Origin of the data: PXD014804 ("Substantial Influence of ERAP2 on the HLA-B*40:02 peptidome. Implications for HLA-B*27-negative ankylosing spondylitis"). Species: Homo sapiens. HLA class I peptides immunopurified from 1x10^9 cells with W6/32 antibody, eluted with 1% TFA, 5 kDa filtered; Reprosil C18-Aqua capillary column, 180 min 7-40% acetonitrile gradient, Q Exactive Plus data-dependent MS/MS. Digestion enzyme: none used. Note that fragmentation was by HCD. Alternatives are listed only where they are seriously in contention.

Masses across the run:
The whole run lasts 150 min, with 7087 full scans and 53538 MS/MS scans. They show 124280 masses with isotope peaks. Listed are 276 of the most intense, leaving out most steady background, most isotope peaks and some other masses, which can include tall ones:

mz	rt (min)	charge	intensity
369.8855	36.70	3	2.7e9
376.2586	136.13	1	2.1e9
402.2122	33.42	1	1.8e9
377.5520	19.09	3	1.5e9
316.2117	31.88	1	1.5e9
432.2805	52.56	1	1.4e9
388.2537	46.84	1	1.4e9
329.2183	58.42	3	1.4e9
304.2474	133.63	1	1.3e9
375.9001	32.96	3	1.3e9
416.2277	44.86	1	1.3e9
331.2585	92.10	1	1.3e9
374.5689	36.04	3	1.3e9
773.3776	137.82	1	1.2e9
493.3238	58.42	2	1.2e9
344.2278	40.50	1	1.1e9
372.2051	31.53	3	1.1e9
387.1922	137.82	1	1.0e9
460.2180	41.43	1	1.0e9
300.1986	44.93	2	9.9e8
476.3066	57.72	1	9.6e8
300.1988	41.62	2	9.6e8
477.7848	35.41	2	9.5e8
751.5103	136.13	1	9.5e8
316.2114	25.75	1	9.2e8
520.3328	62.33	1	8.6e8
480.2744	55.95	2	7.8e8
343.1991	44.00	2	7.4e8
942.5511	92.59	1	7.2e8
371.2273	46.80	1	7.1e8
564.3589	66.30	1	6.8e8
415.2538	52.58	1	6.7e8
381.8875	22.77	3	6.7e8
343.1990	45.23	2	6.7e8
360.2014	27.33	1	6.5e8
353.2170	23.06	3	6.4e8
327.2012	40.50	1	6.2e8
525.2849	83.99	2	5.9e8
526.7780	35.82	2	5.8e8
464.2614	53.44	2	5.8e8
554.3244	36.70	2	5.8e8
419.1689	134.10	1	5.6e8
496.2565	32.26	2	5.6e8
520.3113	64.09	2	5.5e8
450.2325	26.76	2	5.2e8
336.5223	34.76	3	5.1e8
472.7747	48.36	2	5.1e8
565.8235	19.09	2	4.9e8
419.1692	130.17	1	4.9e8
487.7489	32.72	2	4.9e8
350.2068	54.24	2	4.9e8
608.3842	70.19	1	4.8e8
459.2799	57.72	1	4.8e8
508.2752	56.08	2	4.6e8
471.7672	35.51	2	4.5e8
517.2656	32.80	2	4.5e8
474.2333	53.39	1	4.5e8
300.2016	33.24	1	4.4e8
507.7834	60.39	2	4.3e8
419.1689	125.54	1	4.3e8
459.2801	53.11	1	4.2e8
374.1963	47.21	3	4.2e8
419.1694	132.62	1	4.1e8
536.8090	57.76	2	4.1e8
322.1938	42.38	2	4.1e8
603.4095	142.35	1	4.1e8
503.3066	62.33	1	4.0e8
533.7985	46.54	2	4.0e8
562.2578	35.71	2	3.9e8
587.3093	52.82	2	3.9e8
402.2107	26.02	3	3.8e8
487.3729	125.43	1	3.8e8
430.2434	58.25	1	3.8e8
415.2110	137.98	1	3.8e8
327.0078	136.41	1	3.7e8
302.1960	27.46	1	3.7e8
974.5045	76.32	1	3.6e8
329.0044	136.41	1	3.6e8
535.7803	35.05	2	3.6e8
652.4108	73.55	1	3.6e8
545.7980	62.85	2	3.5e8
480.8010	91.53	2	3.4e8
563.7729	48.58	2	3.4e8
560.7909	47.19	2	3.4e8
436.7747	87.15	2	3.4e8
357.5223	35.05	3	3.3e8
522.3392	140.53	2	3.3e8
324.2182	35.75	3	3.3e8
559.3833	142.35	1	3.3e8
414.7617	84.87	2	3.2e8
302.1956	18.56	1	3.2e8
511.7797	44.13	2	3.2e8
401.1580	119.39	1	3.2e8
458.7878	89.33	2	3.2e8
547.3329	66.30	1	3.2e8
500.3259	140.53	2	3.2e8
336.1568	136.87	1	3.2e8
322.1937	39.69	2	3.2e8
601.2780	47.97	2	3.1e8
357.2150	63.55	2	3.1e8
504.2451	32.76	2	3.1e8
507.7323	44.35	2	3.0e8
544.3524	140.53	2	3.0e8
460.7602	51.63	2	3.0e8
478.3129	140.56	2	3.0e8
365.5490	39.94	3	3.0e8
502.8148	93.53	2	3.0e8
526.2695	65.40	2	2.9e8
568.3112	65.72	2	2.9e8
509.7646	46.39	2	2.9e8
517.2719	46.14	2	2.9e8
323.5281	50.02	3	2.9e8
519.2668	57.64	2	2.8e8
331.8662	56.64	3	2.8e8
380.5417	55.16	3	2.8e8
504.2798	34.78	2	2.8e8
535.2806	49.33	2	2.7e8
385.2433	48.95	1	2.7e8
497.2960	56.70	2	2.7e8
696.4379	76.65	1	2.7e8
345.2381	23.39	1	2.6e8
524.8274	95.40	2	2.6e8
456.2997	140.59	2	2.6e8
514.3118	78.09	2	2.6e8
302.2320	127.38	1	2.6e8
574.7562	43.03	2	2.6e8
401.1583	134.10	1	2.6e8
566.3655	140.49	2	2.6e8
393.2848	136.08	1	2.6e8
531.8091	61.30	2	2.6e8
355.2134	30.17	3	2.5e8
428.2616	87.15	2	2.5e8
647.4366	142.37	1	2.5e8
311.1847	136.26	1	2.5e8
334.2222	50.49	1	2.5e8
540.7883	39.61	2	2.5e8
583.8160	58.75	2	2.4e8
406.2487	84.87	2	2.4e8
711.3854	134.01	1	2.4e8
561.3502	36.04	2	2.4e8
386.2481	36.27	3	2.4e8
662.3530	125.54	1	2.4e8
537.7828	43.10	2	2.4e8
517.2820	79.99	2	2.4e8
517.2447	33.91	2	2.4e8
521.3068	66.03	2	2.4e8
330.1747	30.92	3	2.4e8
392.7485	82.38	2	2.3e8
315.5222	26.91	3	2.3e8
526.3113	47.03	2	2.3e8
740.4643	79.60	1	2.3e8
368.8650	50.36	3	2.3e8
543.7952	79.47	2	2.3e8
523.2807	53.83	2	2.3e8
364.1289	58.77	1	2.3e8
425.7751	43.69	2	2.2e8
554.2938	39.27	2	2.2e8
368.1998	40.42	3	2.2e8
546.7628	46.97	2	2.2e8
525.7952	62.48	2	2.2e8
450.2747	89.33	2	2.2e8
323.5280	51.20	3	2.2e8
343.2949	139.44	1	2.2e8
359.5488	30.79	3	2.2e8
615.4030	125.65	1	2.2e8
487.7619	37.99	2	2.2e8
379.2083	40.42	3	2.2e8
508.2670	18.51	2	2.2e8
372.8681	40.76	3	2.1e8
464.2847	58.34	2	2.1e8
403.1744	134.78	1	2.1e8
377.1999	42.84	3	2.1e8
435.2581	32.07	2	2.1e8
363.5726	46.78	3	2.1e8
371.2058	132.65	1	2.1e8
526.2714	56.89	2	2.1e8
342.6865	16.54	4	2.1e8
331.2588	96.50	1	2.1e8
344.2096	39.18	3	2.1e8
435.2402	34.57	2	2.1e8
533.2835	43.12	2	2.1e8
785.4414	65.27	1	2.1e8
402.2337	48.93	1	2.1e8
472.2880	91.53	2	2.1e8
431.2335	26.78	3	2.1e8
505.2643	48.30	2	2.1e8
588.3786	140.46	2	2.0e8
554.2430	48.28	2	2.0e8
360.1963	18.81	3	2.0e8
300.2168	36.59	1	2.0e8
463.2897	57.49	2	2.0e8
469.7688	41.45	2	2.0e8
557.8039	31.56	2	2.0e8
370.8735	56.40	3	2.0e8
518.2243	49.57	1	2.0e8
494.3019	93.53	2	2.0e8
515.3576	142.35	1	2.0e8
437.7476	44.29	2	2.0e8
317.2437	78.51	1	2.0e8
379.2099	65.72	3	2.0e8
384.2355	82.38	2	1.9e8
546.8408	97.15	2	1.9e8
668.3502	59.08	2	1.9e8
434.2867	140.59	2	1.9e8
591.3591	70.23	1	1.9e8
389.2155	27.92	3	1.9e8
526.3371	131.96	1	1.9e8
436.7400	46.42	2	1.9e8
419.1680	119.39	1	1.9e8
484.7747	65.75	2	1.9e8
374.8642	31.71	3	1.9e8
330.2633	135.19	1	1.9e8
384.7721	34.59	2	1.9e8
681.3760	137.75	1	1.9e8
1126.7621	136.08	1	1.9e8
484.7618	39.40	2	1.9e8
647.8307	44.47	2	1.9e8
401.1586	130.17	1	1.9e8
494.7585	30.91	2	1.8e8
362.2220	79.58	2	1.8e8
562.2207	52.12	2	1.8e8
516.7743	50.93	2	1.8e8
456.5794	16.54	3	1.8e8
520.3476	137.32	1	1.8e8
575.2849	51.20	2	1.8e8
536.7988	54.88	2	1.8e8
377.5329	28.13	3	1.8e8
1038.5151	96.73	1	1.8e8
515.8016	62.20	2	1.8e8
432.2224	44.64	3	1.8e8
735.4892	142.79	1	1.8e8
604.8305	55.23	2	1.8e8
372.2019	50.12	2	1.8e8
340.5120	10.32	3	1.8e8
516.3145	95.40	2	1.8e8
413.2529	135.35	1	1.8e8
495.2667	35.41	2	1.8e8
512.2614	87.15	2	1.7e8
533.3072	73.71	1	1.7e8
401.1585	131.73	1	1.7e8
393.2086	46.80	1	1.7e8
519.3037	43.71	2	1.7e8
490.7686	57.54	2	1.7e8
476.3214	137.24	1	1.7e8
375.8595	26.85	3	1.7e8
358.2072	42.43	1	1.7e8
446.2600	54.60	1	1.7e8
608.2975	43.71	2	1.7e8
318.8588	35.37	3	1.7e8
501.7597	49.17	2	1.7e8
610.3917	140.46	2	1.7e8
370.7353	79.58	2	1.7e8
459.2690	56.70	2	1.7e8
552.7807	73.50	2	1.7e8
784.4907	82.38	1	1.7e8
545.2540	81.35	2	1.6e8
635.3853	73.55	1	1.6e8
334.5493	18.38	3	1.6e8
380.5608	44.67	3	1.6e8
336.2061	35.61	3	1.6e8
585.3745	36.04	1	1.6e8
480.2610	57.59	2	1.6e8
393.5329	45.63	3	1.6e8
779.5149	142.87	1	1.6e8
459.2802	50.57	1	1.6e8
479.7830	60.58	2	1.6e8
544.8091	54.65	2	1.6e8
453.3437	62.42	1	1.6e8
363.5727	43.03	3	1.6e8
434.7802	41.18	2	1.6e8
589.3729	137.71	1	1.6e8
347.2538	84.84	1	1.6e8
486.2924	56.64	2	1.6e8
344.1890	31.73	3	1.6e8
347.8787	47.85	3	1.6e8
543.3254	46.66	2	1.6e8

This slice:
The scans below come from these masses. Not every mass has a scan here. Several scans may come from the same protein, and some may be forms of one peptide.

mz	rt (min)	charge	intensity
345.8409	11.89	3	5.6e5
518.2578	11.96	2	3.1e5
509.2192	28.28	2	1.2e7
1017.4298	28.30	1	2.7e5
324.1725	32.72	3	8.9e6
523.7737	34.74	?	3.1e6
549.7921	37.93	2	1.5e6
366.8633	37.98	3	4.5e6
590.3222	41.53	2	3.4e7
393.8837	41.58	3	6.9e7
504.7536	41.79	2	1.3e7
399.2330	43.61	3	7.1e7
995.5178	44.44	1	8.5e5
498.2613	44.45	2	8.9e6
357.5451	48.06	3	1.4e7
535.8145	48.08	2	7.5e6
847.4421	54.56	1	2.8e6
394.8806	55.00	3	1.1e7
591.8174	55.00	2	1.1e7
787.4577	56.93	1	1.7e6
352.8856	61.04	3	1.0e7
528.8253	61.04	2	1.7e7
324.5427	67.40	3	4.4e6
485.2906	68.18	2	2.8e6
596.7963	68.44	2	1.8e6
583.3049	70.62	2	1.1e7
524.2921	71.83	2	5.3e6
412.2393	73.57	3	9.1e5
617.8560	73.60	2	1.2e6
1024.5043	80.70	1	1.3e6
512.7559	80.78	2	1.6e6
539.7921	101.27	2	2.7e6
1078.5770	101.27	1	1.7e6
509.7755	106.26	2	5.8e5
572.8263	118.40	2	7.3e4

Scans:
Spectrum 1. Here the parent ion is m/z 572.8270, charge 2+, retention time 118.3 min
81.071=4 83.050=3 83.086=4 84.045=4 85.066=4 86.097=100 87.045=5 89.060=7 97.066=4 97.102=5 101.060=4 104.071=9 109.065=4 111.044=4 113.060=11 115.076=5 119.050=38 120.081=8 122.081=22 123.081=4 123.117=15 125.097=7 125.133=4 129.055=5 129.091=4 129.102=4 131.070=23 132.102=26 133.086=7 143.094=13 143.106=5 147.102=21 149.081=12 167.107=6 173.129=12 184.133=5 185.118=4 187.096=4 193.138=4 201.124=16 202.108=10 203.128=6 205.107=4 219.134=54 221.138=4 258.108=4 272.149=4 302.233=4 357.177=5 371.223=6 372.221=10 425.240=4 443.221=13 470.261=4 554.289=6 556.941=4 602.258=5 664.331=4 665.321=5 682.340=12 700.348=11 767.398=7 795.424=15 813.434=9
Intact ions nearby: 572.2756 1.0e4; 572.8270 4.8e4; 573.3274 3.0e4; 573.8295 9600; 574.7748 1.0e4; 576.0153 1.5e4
Putative IDs: {"QEVIETLLSL": "secure, 99%"}
Ion assignments: 86.097 (imm L/I), 219.134 (y2), 132.102 (y1), 201.124 (y2-18), 795.424 (b7-18), 682.340 (b6-18), 700.348 (b6), 813.434 (b7), 357.177 (b3), 258.108 (b2), 84.045 (imm E-18), 470.261 (b4)

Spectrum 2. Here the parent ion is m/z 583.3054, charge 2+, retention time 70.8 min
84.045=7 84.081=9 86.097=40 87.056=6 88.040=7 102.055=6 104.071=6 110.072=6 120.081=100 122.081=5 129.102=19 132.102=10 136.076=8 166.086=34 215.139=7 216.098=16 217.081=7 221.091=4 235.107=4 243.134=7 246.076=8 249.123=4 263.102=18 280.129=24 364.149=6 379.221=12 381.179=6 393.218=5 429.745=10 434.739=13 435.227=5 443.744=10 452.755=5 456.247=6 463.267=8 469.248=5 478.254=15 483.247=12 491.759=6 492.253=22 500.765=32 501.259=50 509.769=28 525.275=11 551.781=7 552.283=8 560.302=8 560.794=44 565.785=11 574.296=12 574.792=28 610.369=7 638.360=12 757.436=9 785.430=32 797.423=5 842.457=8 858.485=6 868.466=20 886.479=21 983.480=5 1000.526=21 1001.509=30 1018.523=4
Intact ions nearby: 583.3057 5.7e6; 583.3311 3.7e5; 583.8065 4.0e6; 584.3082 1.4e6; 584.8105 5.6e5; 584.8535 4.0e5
Putative IDs: {"[Gln->pyro-Glu]-QEKRIFTNF": "secure, 99%"}
Ion assignments: 120.081 (imm F), 86.097 (imm L/I), 166.086 (y1), 500.765 (b8^2+), 785.430 (b6), 574.792 (precursor-17^2+), 280.129 (y2), 492.253 (b8-17^2+), 886.479 (b7), 1000.526 (b8), 868.466 (b7-18), 263.102 (y2-17), 216.098 (internal TN), 434.739 (b7-18^2+), 574.296 (precursor-18^2+), 638.360 (b5), 525.275 (b4), 443.744 (b7^2+), 757.436 (a6), 84.081 (imm K-17), 463.267 (y7^2+), 610.369 (a5), 84.045 (a1), 381.179 (y3), 364.149 (y3-17), 858.485 (a7), 102.055 (imm E), 87.056 (imm N), 491.759 (b8-18^2+), 393.218 (b6^2+), 797.423 (y6), 435.227 (b7-17^2+), 249.123 (internal FT)

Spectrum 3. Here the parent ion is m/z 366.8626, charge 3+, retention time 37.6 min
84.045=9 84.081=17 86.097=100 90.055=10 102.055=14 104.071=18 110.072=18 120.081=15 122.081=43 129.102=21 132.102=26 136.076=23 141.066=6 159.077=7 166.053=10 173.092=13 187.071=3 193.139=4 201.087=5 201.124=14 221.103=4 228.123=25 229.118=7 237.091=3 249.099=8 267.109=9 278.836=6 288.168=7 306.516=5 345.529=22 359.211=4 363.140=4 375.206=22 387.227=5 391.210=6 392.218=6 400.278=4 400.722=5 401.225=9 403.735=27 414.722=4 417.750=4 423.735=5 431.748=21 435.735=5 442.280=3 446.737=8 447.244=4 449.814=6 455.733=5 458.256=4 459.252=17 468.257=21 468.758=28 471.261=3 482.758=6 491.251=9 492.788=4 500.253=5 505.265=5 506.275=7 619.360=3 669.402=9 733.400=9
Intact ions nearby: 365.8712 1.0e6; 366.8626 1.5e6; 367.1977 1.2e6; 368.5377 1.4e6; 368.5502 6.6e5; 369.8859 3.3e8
Putative IDs: {"VEHNIRIM[Oxidation]A": "secure, 99%"}
Ion assignments: 86.097 (imm L/I), 403.735 (y7-64^2+), 375.206 (b6^2+), 345.529 (precursor-64^3+), 468.257 (y8-64^2+), 431.748 (b7^2+), 110.072 (imm H), 102.055 (imm E), 201.124 (a2), 173.092 (y2-64), 90.055 (y1), 84.045 (imm E-18), 491.251 (y8-18^2+), 669.402 (y6-64), 733.400 (y6), 229.118 (b2), 506.275 (y4), 505.265 (b8^2+), 435.735 (y7^2+), 500.253 (y8^2+), 442.280 (y4-64), 619.360 (y5), 237.091 (y2)

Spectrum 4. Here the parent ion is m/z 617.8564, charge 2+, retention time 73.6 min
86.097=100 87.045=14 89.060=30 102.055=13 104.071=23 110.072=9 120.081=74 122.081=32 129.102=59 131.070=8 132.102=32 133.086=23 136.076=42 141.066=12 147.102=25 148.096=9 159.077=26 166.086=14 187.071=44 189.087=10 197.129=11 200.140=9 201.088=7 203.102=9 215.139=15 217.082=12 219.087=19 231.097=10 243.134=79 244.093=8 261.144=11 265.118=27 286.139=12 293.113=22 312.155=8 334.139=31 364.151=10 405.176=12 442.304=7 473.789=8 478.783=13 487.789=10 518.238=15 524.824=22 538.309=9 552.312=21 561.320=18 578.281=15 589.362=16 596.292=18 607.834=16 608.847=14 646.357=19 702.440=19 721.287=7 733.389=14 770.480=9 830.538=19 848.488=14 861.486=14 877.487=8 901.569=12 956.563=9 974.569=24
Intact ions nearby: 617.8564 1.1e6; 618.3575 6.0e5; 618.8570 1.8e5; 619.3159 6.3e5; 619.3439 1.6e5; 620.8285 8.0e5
Putative IDs: {"GEFAKLSKIEL": "secure, 99%"}
Ion assignments: 86.097 (imm L/I), 243.134 (y2-18), 120.081 (imm F), 187.071 (b2), 132.102 (y1), 334.139 (b3), 159.077 (a2), 974.569 (b9), 524.824 (y9^2+), 552.312 (b10^2+), 702.440 (y6), 830.538 (y7), 646.357 (b6), 589.362 (y5), 608.847 (precursor-18^2+), 733.389 (b7), 861.486 (b8), 102.055 (imm E), 478.783 (b9-18^2+), 405.176 (b4), 901.569 (y8), 261.144 (y2), 487.789 (b9^2+), 200.140 (internal AK), 956.563 (b9-18), 442.304 (internal LSKI)

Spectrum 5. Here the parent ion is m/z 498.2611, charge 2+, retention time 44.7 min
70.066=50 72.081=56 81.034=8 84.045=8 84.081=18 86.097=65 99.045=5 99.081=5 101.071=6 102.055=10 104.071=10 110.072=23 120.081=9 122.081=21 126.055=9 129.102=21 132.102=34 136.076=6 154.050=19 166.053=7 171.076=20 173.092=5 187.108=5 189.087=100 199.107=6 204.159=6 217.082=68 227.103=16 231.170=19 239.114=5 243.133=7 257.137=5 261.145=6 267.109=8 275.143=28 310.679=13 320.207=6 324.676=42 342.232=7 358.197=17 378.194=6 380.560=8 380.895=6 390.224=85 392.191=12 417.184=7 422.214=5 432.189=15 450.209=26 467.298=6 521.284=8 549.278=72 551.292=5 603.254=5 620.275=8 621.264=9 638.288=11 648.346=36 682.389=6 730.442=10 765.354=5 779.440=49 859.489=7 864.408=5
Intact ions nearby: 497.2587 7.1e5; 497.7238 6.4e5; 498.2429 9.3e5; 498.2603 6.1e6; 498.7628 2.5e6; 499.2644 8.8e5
Putative IDs: {"SEPSQHVVL": "secure, 99%"}
Ion assignments: 189.087 (a2), 390.224 (y7^2+), 549.278 (internal PSQHV), 217.082 (b2), 86.097 (imm L/I), 72.081 (imm V), 70.066 (imm P), 779.440 (y7), 648.346 (internal PSQHVV), 132.102 (y1), 450.209 (internal PSQH), 110.072 (imm H), 231.170 (y2), 227.103 (internal EP), 102.055 (imm E), 84.045 (imm E-18), 101.071 (imm Q), 682.389 (y6), 199.107 (internal EP-28), 467.298 (y4), 765.354 (b7)

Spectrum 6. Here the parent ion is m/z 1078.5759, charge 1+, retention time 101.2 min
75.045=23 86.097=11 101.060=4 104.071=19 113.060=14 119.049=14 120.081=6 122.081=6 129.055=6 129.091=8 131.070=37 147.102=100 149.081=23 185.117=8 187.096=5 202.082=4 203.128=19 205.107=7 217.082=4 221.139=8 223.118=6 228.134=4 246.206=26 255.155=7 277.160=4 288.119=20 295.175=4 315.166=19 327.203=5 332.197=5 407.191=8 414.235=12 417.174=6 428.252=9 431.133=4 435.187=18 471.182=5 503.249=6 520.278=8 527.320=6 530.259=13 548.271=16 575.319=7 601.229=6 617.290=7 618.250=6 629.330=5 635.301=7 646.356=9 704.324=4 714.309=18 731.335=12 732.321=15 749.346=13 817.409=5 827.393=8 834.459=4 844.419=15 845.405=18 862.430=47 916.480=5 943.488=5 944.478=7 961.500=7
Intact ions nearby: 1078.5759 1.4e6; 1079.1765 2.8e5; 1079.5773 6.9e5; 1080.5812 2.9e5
Putative IDs: {"SEAFLSNLVV": "secure, 99%"}
Ion assignments: 862.430 (b8), 288.119 (b3), 315.166 (internal LSN), 435.187 (b4), 845.405 (b8-17), 548.271 (b5), 844.419 (b8-18), 732.321 (b7-17), 749.346 (b7), 530.259 (b5-18), 731.335 (b7-18), 414.235 (internal SNLV), 86.097 (imm L/I), 428.252 (internal LSNL), 407.191 (a4), 520.278 (a5), 944.478 (b9-17), 961.500 (b9), 617.290 (b6-18), 635.301 (b6), 120.081 (imm F), 943.488 (b9-18), 327.203 (internal NLV), 332.197 (internal AFL), 217.082 (b2)

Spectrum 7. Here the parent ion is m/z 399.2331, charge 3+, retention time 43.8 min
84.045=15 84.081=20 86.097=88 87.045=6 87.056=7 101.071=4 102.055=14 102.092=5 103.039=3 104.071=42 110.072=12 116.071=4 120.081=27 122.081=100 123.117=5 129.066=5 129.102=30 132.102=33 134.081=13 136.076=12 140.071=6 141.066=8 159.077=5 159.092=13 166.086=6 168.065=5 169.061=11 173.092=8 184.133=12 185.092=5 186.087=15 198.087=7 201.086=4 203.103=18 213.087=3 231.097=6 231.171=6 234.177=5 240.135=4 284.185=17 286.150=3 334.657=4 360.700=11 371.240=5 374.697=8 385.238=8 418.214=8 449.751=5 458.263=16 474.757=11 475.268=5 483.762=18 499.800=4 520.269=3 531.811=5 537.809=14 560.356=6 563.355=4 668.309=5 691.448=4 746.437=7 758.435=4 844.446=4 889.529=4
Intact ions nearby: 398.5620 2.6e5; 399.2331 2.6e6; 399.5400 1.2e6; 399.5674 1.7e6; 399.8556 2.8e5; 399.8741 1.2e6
Putative IDs: not identified

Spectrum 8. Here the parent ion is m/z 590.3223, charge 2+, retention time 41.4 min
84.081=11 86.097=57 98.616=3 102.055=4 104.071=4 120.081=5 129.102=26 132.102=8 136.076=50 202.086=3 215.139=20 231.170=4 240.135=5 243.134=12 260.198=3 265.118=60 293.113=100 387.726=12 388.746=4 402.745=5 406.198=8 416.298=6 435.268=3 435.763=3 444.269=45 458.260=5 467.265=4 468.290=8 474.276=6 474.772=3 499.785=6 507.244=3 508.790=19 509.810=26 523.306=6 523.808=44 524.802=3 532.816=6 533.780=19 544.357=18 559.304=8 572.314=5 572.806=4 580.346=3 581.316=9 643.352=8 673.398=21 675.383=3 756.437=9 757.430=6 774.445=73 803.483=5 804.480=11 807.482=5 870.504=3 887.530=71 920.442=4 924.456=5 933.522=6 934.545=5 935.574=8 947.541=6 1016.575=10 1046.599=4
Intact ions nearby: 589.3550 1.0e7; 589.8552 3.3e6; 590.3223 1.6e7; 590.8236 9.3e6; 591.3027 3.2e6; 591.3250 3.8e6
Putative IDs: {"YEITEQRKI": "secure, 99%"}
Ion assignments: 293.113 (b2), 774.445 (y6), 887.530 (y7), 265.118 (a2), 86.097 (imm L/I), 136.076 (imm Y), 444.269 (y7^2+), 673.398 (y5), 215.139 (internal IT), 508.790 (y8^2+), 544.357 (y4), 387.726 (y6^2+), 243.134 (internal EI), 84.081 (imm K-17), 1016.575 (y8), 581.316 (precursor-18^2+), 756.437 (y6-18), 406.198 (b3), 132.102 (y1), 499.785 (y8-18^2+), 416.298 (y3), 102.055 (imm E), 920.442 (b7), 507.244 (b4), 260.198 (y2), 870.504 (y7-17), 435.268 (y7-18^2+)

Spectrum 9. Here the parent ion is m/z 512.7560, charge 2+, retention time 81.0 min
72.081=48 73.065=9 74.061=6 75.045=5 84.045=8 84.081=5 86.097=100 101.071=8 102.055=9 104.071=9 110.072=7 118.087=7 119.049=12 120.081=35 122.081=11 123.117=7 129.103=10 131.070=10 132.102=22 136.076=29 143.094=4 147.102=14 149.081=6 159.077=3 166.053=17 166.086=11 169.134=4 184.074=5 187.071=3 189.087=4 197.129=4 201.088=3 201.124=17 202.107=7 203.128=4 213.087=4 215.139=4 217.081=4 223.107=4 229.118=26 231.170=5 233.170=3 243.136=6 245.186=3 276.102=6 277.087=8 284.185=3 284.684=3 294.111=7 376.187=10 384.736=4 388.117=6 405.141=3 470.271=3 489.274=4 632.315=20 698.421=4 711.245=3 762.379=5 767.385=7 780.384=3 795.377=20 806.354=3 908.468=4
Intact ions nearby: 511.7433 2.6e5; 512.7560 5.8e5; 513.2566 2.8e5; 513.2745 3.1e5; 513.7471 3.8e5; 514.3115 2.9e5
Putative IDs: {"VEFILEQM[Oxidation]": "secure, 98%"}
Ion assignments: 86.097 (imm L/I), 72.081 (imm V), 120.081 (imm F), 229.118 (b2), 166.053 (y1), 201.124 (a2), 376.187 (b3), 102.055 (imm E), 84.045 (imm E-18), 277.087 (y2-17), 101.071 (imm Q), 294.111 (y2), 243.136 (internal LE), 276.102 (y2-18), 215.139 (internal LE-28), 489.274 (b4), 405.141 (y3-18)

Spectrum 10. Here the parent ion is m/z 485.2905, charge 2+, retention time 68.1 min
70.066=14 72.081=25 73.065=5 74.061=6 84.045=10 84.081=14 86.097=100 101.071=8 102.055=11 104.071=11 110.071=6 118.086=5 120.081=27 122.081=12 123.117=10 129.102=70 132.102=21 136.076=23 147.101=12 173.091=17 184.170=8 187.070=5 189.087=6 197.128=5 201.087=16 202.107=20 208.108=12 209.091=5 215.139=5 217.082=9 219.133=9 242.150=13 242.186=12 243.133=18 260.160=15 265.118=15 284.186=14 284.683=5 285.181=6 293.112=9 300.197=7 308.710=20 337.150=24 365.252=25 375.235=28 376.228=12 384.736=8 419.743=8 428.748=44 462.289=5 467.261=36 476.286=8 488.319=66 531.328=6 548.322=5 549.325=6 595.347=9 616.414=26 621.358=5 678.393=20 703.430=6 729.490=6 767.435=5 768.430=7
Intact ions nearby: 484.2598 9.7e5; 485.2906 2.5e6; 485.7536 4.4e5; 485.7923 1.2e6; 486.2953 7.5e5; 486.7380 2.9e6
Putative IDs: {"[Gln->pyro-Glu]-QELKLRSL": "secure, 99%"}
Ion assignments: 86.097 (imm L/I), 488.319 (y4), 375.235 (y3), 616.414 (y5), 365.252 (y6^2+), 132.102 (y1), 308.710 (y5^2+), 84.081 (imm K-17), 376.228 (b6^2+), 102.055 (imm E), 84.045 (a1), 219.133 (y2), 595.347 (b5), 101.071 (imm Q), 476.286 (precursor-18^2+), 419.743 (b7^2+), 300.197 (y5-17^2+)

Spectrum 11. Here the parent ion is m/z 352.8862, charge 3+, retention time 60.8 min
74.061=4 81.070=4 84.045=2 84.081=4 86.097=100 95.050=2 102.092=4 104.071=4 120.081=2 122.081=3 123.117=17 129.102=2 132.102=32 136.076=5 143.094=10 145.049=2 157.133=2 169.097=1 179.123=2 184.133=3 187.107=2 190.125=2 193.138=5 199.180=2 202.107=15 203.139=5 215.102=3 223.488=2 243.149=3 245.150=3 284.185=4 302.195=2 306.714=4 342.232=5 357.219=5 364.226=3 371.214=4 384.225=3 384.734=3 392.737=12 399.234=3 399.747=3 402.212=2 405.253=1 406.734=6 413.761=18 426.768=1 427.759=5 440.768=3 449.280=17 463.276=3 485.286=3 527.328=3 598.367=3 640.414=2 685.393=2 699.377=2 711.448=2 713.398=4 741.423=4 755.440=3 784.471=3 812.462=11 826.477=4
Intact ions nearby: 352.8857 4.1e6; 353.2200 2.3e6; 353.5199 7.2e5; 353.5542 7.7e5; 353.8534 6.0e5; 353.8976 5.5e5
Putative IDs: {"VDKRELIAL": "probable, 90%"}
Ion assignments: 86.097 (imm L/I), 132.102 (y1), 427.759 (b7^2+), 203.139 (y2), 741.423 (b6), 84.081 (imm K-17), 371.214 (b6^2+), 527.328 (internal KREL), 215.102 (b2), 463.276 (b8^2+), 399.234 (internal REL), 187.107 (a2), 84.045 (imm E-18)

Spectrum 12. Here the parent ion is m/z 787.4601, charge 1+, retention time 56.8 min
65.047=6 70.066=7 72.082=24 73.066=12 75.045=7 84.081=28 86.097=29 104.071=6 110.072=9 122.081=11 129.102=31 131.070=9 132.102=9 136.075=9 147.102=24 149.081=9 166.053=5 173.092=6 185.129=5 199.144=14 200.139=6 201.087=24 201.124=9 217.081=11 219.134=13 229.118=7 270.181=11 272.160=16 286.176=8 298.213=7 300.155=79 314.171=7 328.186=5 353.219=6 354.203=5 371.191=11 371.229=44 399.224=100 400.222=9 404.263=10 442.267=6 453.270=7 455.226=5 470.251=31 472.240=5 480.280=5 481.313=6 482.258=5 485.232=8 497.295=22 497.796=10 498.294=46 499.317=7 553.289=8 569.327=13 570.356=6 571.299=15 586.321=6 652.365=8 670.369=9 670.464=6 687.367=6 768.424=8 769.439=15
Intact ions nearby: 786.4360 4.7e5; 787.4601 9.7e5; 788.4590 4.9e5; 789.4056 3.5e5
Putative IDs: {"AEVVVATV": "secure, 99%"}
Ion assignments: 399.224 (b4), 300.155 (b3), 498.294 (b5), 371.229 (y4-18), 201.087 (b2), 72.082 (imm V), 272.160 (a3), 769.439 (precursor-18), 199.144 (internal VV), 219.134 (y2), 569.327 (b6), 270.181 (internal VVA), 670.369 (b7), 201.124 (y2-18), 652.365 (b7-18), 229.118 (internal EV), 298.213 (internal VVV), 173.092 (a2), 328.186 (internal EVV), 480.280 (b5-18)

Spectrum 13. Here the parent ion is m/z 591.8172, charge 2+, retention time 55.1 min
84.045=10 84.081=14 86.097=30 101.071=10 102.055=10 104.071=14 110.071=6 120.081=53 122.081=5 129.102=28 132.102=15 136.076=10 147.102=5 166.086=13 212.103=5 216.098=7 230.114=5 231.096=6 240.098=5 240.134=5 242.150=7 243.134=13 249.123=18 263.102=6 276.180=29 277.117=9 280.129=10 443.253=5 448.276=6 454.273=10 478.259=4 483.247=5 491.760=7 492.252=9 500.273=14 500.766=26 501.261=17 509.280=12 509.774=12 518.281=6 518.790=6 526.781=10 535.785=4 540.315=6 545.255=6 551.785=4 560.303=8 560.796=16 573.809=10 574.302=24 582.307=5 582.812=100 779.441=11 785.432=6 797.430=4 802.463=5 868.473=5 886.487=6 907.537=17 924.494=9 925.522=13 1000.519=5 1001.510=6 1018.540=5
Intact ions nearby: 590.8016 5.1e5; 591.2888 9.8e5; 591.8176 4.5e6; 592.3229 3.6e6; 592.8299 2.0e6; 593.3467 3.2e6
Against scan 2, the neutral mass is about 17.02 Da heavier. Recurring here: that scan's y1, y2 and y6. Shifted by that mass, divided by the ion's charge: scan 2's b6 to 802.463, b8^2+ to 509.280.
Putative IDs: {"QEKRIFTNF": "secure, 99%"}
Ion assignments: 582.812 (precursor-18^2+), 120.081 (imm F), 86.097 (imm L/I), 500.766 (b8-17^2+), 249.123 (internal FT), 500.273 (b8-18^2+), 84.081 (imm K-17), 166.086 (y1), 925.522 (y7), 509.280 (b8^2+), 280.129 (y2), 84.045 (imm E-18), 101.071 (a1), 102.055 (imm E), 216.098 (internal TN), 263.102 (y2-17), 785.432 (b6-17), 886.487 (b7-17), 518.790 (y8-18^2+), 240.098 (b2-18), 230.114 (a2), 1000.519 (b8-17), 802.463 (b6), 443.253 (b7-18^2+), 797.430 (y6)

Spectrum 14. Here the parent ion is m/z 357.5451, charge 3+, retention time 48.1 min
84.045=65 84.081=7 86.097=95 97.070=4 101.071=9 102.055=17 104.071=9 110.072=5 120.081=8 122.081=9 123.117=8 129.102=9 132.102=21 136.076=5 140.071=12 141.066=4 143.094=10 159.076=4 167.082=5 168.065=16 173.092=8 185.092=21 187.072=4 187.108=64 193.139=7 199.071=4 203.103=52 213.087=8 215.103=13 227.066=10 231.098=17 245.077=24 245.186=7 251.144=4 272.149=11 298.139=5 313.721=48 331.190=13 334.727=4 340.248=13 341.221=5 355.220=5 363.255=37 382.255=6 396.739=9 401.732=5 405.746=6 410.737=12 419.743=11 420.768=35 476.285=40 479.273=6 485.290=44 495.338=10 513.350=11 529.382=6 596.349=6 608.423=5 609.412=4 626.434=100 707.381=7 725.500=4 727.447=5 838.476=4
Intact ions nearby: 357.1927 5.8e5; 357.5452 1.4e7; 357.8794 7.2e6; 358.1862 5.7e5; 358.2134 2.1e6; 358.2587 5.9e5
Putative IDs: {"TEDVPRKLL": "secure, 99%"}
Ion assignments: 626.434 (y5), 86.097 (imm L/I), 84.045 (imm E-18), 187.108 (internal DV-28), 203.103 (a2), 313.721 (y5^2+), 485.290 (y8^2+), 476.285 (y8-18^2+), 363.255 (y6^2+), 420.768 (y7^2+), 245.077 (internal ED), 132.102 (y1), 102.055 (imm E), 231.098 (b2), 215.103 (internal DV), 227.066 (internal ED-18), 495.338 (internal PRKL), 213.087 (b2-18), 245.186 (y2), 84.081 (imm K-17), 529.382 (y4), 382.255 (internal PRK), 725.500 (y6), 609.412 (y5-17)

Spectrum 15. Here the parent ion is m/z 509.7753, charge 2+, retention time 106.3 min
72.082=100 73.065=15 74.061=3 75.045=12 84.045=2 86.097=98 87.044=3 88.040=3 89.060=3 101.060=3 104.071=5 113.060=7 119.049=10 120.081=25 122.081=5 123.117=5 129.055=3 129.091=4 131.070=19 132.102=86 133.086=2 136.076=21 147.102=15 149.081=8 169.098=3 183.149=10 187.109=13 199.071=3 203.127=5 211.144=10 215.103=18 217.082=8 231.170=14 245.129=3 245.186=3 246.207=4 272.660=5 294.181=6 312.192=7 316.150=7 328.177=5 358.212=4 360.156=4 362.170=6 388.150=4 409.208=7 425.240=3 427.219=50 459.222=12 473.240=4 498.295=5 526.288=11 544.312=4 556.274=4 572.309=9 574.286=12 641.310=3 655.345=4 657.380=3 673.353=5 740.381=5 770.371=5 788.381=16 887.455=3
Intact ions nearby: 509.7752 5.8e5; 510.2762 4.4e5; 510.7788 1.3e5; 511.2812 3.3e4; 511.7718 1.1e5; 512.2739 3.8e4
Putative IDs: {"VDFPITDVL": "secure, 99%"}
Ion assignments: 72.082 (imm V), 86.097 (imm L/I), 132.102 (y1), 427.219 (internal PITD), 120.081 (imm F), 215.103 (b2), 788.381 (b7), 231.170 (y2), 187.109 (a2), 459.222 (b4), 526.288 (internal PITDV), 211.144 (internal PI), 183.149 (internal PI-28), 572.309 (b5), 217.082 (internal TD), 312.192 (internal PIT), 316.150 (internal TDV), 294.181 (internal PIT-18), 362.170 (b3), 770.371 (b7-18), 673.353 (b6), 544.312 (a5), 473.240 (internal DFPI), 360.156 (internal DFP), 655.345 (b6-18), 358.212 (internal FPI), 88.040 (imm D), 74.061 (imm T), 887.455 (b8), 657.380 (y6), 245.129 (internal FP), 199.071 (internal TD-18)

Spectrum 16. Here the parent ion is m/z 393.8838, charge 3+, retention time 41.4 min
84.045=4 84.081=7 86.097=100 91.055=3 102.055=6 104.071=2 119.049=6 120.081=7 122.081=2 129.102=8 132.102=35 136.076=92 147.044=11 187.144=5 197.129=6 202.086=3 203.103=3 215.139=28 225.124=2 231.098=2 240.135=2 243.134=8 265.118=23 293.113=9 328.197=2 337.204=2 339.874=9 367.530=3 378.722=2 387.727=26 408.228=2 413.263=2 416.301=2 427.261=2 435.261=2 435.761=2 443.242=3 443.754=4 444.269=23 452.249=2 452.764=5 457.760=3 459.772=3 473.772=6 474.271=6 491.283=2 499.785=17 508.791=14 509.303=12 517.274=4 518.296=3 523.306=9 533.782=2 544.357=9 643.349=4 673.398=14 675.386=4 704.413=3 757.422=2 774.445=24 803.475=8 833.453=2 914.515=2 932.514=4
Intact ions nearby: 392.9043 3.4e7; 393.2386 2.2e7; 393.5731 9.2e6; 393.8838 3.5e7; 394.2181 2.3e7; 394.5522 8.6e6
The same neutral mass as scan 8, at another charge and at about the same time. Shared peaks include scan 8's y1, y3, y4, y5, y6, y6^2+, y7^2+ and y8^2+.
Putative IDs: {"YEITEQRKI": "secure, 99%"}
Ion assignments: 86.097 (imm L/I), 136.076 (imm Y), 132.102 (y1), 215.139 (internal IT), 387.727 (y6^2+), 774.445 (y6), 265.118 (a2), 444.269 (y7^2+), 499.785 (y8-18^2+), 508.791 (y8^2+), 673.398 (y5), 544.357 (y4), 293.113 (b2), 243.134 (internal EI), 84.081 (imm K-17), 102.055 (imm E), 197.129 (internal IT-18), 187.144 (internal IT-28), 84.045 (imm E-18), 203.103 (internal TE-28), 435.761 (y7-18^2+ isotope), 757.422 (y6-17), 328.197 (y5-18^2+), 435.261 (y7-18^2+), 413.263 (internal QRK), 225.124 (internal EI-18), 416.301 (y3), 378.722 (y6-18^2+), 231.098 (internal TE), 337.204 (y5^2+)

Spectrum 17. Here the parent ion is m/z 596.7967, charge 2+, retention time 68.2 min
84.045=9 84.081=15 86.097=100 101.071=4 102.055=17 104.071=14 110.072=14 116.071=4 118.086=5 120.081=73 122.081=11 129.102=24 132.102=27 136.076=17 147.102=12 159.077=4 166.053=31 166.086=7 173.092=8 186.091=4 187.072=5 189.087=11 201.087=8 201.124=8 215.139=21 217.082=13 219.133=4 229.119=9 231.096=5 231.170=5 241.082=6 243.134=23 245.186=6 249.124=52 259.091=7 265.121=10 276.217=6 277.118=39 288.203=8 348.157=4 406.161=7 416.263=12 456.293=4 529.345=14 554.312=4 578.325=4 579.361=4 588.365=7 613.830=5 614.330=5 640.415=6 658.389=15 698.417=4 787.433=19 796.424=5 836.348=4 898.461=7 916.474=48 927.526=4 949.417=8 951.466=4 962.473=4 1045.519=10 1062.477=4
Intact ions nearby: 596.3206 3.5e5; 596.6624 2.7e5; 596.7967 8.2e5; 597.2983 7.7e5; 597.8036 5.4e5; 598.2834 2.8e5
Putative IDs: {"FEEEELQRL": "secure, 99%"}
Ion assignments: 86.097 (imm L/I), 120.081 (imm F), 249.124 (a2), 916.474 (y7), 277.118 (b2), 132.102 (y1), 243.134 (internal EL), 215.139 (internal EL-28), 787.433 (y6), 102.055 (imm E), 658.389 (y5), 529.345 (y4), 416.263 (y3), 1045.519 (y8), 84.045 (imm E-18), 288.203 (y2), 259.091 (internal EE), 406.161 (b3), 898.461 (y7-18), 241.082 (internal EE-18), 231.096 (internal EE-28), 101.071 (imm Q)

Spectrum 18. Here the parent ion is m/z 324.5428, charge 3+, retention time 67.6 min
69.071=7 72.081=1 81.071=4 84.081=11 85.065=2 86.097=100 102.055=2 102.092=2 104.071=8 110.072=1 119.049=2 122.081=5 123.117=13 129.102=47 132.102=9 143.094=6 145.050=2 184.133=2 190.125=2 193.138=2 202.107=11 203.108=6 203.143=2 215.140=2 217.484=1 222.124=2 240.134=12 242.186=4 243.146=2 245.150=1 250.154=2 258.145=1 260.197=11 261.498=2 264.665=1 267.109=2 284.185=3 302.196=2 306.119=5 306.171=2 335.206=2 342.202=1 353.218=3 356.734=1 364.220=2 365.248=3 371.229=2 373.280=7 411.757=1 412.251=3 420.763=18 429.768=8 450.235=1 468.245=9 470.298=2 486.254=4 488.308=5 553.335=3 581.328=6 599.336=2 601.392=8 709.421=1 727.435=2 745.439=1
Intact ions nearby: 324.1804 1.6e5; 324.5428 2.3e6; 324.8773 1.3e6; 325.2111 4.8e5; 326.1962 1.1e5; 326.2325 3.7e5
Putative IDs: unassigned

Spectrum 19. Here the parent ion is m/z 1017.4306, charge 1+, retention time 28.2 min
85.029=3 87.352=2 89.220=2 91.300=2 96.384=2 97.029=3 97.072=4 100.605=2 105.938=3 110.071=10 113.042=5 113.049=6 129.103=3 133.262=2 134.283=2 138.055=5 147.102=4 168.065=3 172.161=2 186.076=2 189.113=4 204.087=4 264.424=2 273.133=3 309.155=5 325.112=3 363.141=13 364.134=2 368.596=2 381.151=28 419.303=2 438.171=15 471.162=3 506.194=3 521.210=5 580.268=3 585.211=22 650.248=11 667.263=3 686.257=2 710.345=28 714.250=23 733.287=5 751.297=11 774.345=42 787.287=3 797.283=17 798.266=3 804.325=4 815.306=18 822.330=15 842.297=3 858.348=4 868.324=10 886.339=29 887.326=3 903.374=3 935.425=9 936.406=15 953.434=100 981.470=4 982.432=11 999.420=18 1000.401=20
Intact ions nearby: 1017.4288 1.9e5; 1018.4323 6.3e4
Putative IDs: {"NEHGM[Oxidation]ETAL": "secure, 99%"}
Ion assignments: 953.434 (precursor-64), 774.345 (y7), 886.339 (b8), 381.151 (b3), 710.345 (y7-64), 714.250 (b6), 585.211 (b5), 1000.401 (precursor-17), 815.306 (b7), 999.420 (precursor-18), 797.283 (b7-18), 438.171 (b4), 650.248 (b6-64), 751.297 (b7-64), 110.071 (imm H), 868.324 (b8-18), 521.210 (b5-64), 798.266 (b7-17), 580.268 (y5), 903.374 (y8), 471.162 (internal EHGM[Oxidation]), 686.257 (a6)

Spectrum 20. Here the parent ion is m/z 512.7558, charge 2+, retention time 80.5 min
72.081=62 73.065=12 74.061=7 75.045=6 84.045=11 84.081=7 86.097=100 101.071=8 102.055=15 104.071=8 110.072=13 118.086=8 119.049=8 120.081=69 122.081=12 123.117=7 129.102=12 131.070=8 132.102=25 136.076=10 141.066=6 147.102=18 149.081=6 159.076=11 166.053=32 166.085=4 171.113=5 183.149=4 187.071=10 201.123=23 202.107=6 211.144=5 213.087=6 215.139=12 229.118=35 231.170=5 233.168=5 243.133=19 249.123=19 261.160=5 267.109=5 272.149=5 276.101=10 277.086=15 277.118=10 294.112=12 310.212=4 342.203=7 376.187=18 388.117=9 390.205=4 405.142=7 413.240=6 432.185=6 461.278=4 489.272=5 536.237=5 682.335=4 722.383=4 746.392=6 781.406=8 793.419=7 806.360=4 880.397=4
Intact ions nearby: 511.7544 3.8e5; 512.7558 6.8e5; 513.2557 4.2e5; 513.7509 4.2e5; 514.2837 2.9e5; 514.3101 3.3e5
The same precursor as scan 9 and at about the same time. The peaks in common include scan 9's b2, b3, b4, y1 and y2.
Putative IDs: {"VEFILEQM[Oxidation]": "secure, 99%"}
Ion assignments: 86.097 (imm L/I), 120.081 (imm F), 72.081 (imm V), 229.118 (b2), 166.053 (y1), 201.123 (a2), 243.133 (internal LE), 249.123 (internal EF-28), 376.187 (b3), 102.055 (imm E), 277.086 (y2-17), 215.139 (internal LE-28), 294.112 (y2), 84.045 (imm E-18), 276.101 (y2-18), 277.118 (internal EF), 101.071 (imm Q), 405.142 (y3-18), 261.160 (internal FI), 536.237 (y4), 489.272 (b4), 390.205 (internal EFI), 461.278 (a4)

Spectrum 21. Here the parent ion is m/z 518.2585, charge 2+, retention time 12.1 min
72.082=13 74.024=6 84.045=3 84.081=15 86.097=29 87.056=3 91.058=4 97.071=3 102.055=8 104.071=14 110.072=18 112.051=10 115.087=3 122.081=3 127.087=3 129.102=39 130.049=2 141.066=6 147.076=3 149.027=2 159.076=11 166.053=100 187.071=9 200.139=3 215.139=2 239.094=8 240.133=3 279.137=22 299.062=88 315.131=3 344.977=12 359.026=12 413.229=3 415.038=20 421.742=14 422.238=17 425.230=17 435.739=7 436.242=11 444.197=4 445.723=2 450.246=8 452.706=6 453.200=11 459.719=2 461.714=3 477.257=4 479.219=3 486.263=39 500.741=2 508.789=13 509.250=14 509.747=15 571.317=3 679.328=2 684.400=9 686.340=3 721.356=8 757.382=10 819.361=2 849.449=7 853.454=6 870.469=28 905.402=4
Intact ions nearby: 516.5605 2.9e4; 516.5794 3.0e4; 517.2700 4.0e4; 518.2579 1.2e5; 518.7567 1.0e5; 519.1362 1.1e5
Putative IDs: {"GEKKNEALM[Oxidation]": "secure, 99%"}
Ion assignments: 166.053 (y1), 486.263 (precursor-64^2+), 86.097 (imm L/I), 870.469 (b8), 279.137 (y2), 425.230 (y7^2+), 84.081 (imm K-17), 509.747 (precursor-17^2+), 509.250 (precursor-18^2+), 159.076 (a2), 757.382 (b7), 187.071 (b2), 102.055 (imm E), 721.356 (y6), 849.449 (y7), 435.739 (b8^2+), 686.340 (b6), 315.131 (internal NEA), 479.219 (y4), 84.045 (imm E-18), 87.056 (imm N), 215.139 (y2-64)

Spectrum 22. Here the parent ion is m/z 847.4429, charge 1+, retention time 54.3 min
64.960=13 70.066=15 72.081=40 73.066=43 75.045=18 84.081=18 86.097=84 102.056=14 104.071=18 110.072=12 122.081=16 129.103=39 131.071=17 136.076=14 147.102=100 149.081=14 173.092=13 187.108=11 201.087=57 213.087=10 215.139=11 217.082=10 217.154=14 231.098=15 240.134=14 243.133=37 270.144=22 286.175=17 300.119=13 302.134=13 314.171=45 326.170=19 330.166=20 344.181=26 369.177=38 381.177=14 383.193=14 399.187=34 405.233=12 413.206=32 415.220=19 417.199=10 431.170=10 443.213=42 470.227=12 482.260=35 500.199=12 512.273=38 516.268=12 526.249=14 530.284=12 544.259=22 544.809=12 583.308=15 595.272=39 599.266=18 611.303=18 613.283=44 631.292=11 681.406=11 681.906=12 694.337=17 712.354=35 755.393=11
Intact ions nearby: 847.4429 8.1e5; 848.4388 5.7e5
Putative IDs: {"AEIETSVV": "secure, 99%"}
Ion assignments: 86.097 (imm L/I), 201.087 (b2), 314.171 (b3), 613.283 (b6-18), 443.213 (b4), 72.081 (imm V), 712.354 (b7-18), 344.181 (internal IET), 544.259 (b5), 326.170 (internal IET-18), 415.220 (a4), 286.175 (a3), 102.056 (imm E), 217.154 (y2), 526.249 (b5-18), 173.092 (a2), 405.233 (y4), 516.268 (y5-18), 631.292 (b6), 417.199 (internal ETSV)

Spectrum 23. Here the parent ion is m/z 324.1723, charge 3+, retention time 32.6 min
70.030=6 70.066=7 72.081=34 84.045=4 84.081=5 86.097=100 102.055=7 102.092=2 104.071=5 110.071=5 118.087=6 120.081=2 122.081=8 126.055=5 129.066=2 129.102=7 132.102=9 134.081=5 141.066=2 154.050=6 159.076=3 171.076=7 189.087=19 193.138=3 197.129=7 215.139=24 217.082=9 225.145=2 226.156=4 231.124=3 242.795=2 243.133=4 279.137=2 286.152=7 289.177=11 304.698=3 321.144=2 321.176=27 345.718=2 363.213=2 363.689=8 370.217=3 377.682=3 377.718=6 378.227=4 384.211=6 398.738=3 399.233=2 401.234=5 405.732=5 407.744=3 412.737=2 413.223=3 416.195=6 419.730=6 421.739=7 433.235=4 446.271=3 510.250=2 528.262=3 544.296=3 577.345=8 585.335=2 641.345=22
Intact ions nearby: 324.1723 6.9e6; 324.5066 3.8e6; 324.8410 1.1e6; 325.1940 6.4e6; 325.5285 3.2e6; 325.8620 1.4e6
Putative IDs: {"SEIPKHM[Oxidation]L": "secure, 99%"}
Ion assignments: 86.097 (imm L/I), 321.176 (y5^2+), 215.139 (y2-64), 641.345 (y5), 189.087 (a2), 289.177 (y5-64^2+), 217.082 (b2), 132.102 (y1), 577.345 (y5-64), 70.066 (imm P), 102.055 (imm E), 416.195 (y3), 377.718 (y6^2+), 84.081 (imm K-17), 110.071 (imm H), 84.045 (imm E-18), 433.235 (y7-18^2+), 243.133 (internal EI), 226.156 (internal PK), 544.296 (y4), 345.718 (y6-64^2+), 279.137 (y2), 510.250 (internal PKHM[Oxidation]), 363.213 (internal PKH)

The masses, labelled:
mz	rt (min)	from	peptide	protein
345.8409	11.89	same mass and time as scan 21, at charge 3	GEKKNEALM[Oxidation]	PHF3
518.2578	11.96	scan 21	GEKKNEALM[Oxidation]	PHF3
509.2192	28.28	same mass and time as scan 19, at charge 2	NEHGM[Oxidation]ETAL	PI4KA
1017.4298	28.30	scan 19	NEHGM[Oxidation]ETAL	PI4KA
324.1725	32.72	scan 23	SEIPKHM[Oxidation]L	TSNAX
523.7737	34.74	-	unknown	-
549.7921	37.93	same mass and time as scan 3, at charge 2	VEHNIRIM[Oxidation]A	PSMD12
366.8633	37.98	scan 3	VEHNIRIM[Oxidation]A	PSMD12
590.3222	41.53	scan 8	YEITEQRKI	RPL6
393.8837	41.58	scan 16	YEITEQRKI	RPL6
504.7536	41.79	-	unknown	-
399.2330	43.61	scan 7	unknown	-
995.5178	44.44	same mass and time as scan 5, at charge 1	SEPSQHVVL	EEFSEC
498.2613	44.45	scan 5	SEPSQHVVL	EEFSEC
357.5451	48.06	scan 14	TEDVPRKLL	RPL6
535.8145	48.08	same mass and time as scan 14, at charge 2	TEDVPRKLL	RPL6
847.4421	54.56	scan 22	AEIETSVV	PHF3
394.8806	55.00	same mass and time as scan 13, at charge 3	QEKRIFTNF	PITPNB
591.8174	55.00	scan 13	QEKRIFTNF	PITPNB
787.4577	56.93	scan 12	AEVVVATV	MRTFA
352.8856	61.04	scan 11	VDKRELIAL	ASCC3
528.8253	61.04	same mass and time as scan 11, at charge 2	VDKRELIAL	ASCC3
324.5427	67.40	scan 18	unknown	-
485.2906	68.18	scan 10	[Gln->pyro-Glu]-QELKLRSL	MRTFA
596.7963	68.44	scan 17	FEEEELQRL	DDX54
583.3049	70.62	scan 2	[Gln->pyro-Glu]-QEKRIFTNF	PITPNB
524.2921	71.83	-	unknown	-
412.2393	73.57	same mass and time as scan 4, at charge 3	GEFAKLSKIEL	SMC5
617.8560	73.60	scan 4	GEFAKLSKIEL	SMC5
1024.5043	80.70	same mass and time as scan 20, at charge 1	VEFILEQM[Oxidation]	PSMD12
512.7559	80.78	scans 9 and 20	VEFILEQM[Oxidation]	PSMD12
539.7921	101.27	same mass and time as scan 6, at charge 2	SEAFLSNLVV	PSMD12
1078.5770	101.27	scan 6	SEAFLSNLVV	PSMD12
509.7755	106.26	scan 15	VDFPITDVL	ASCC3
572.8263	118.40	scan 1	QEVIETLLSL	PSMD12

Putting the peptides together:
- Scans 1, 3, 6, 9 and 20: 4 peptides of 26S proteasome non-ATPase regulatory subunit 12 (PSMD12, O00232). These scans cover residues 41-50, 183-190, 359-367 and 389-398 of its 456 residues.
- Scans 8, 14 and 16: 2 peptides of Large ribosomal subunit protein eL6 (RPL6, Q02878). These scans cover residues 118-126 and 240-248 of its 288 residues.
- Scans 10 and 12: 2 peptides of Myocardin-related transcription factor A (MRTFA, Q969V6). These scans cover residues 357-364 and 429-436 of its 931 residues.
- Scans 11 and 15: 2 peptides of Activating signal cointegrator 1 complex subunit 3 (ASCC3, Q8N3C0). These scans cover residues 1676-1684 and 2122-2130 of its 2202 residues.
- Scans 21 and 22: 2 peptides of PHD finger protein 3 (PHF3, Q92576). These scans cover residues 266-274 and 1538-1545 of its 2039 residues.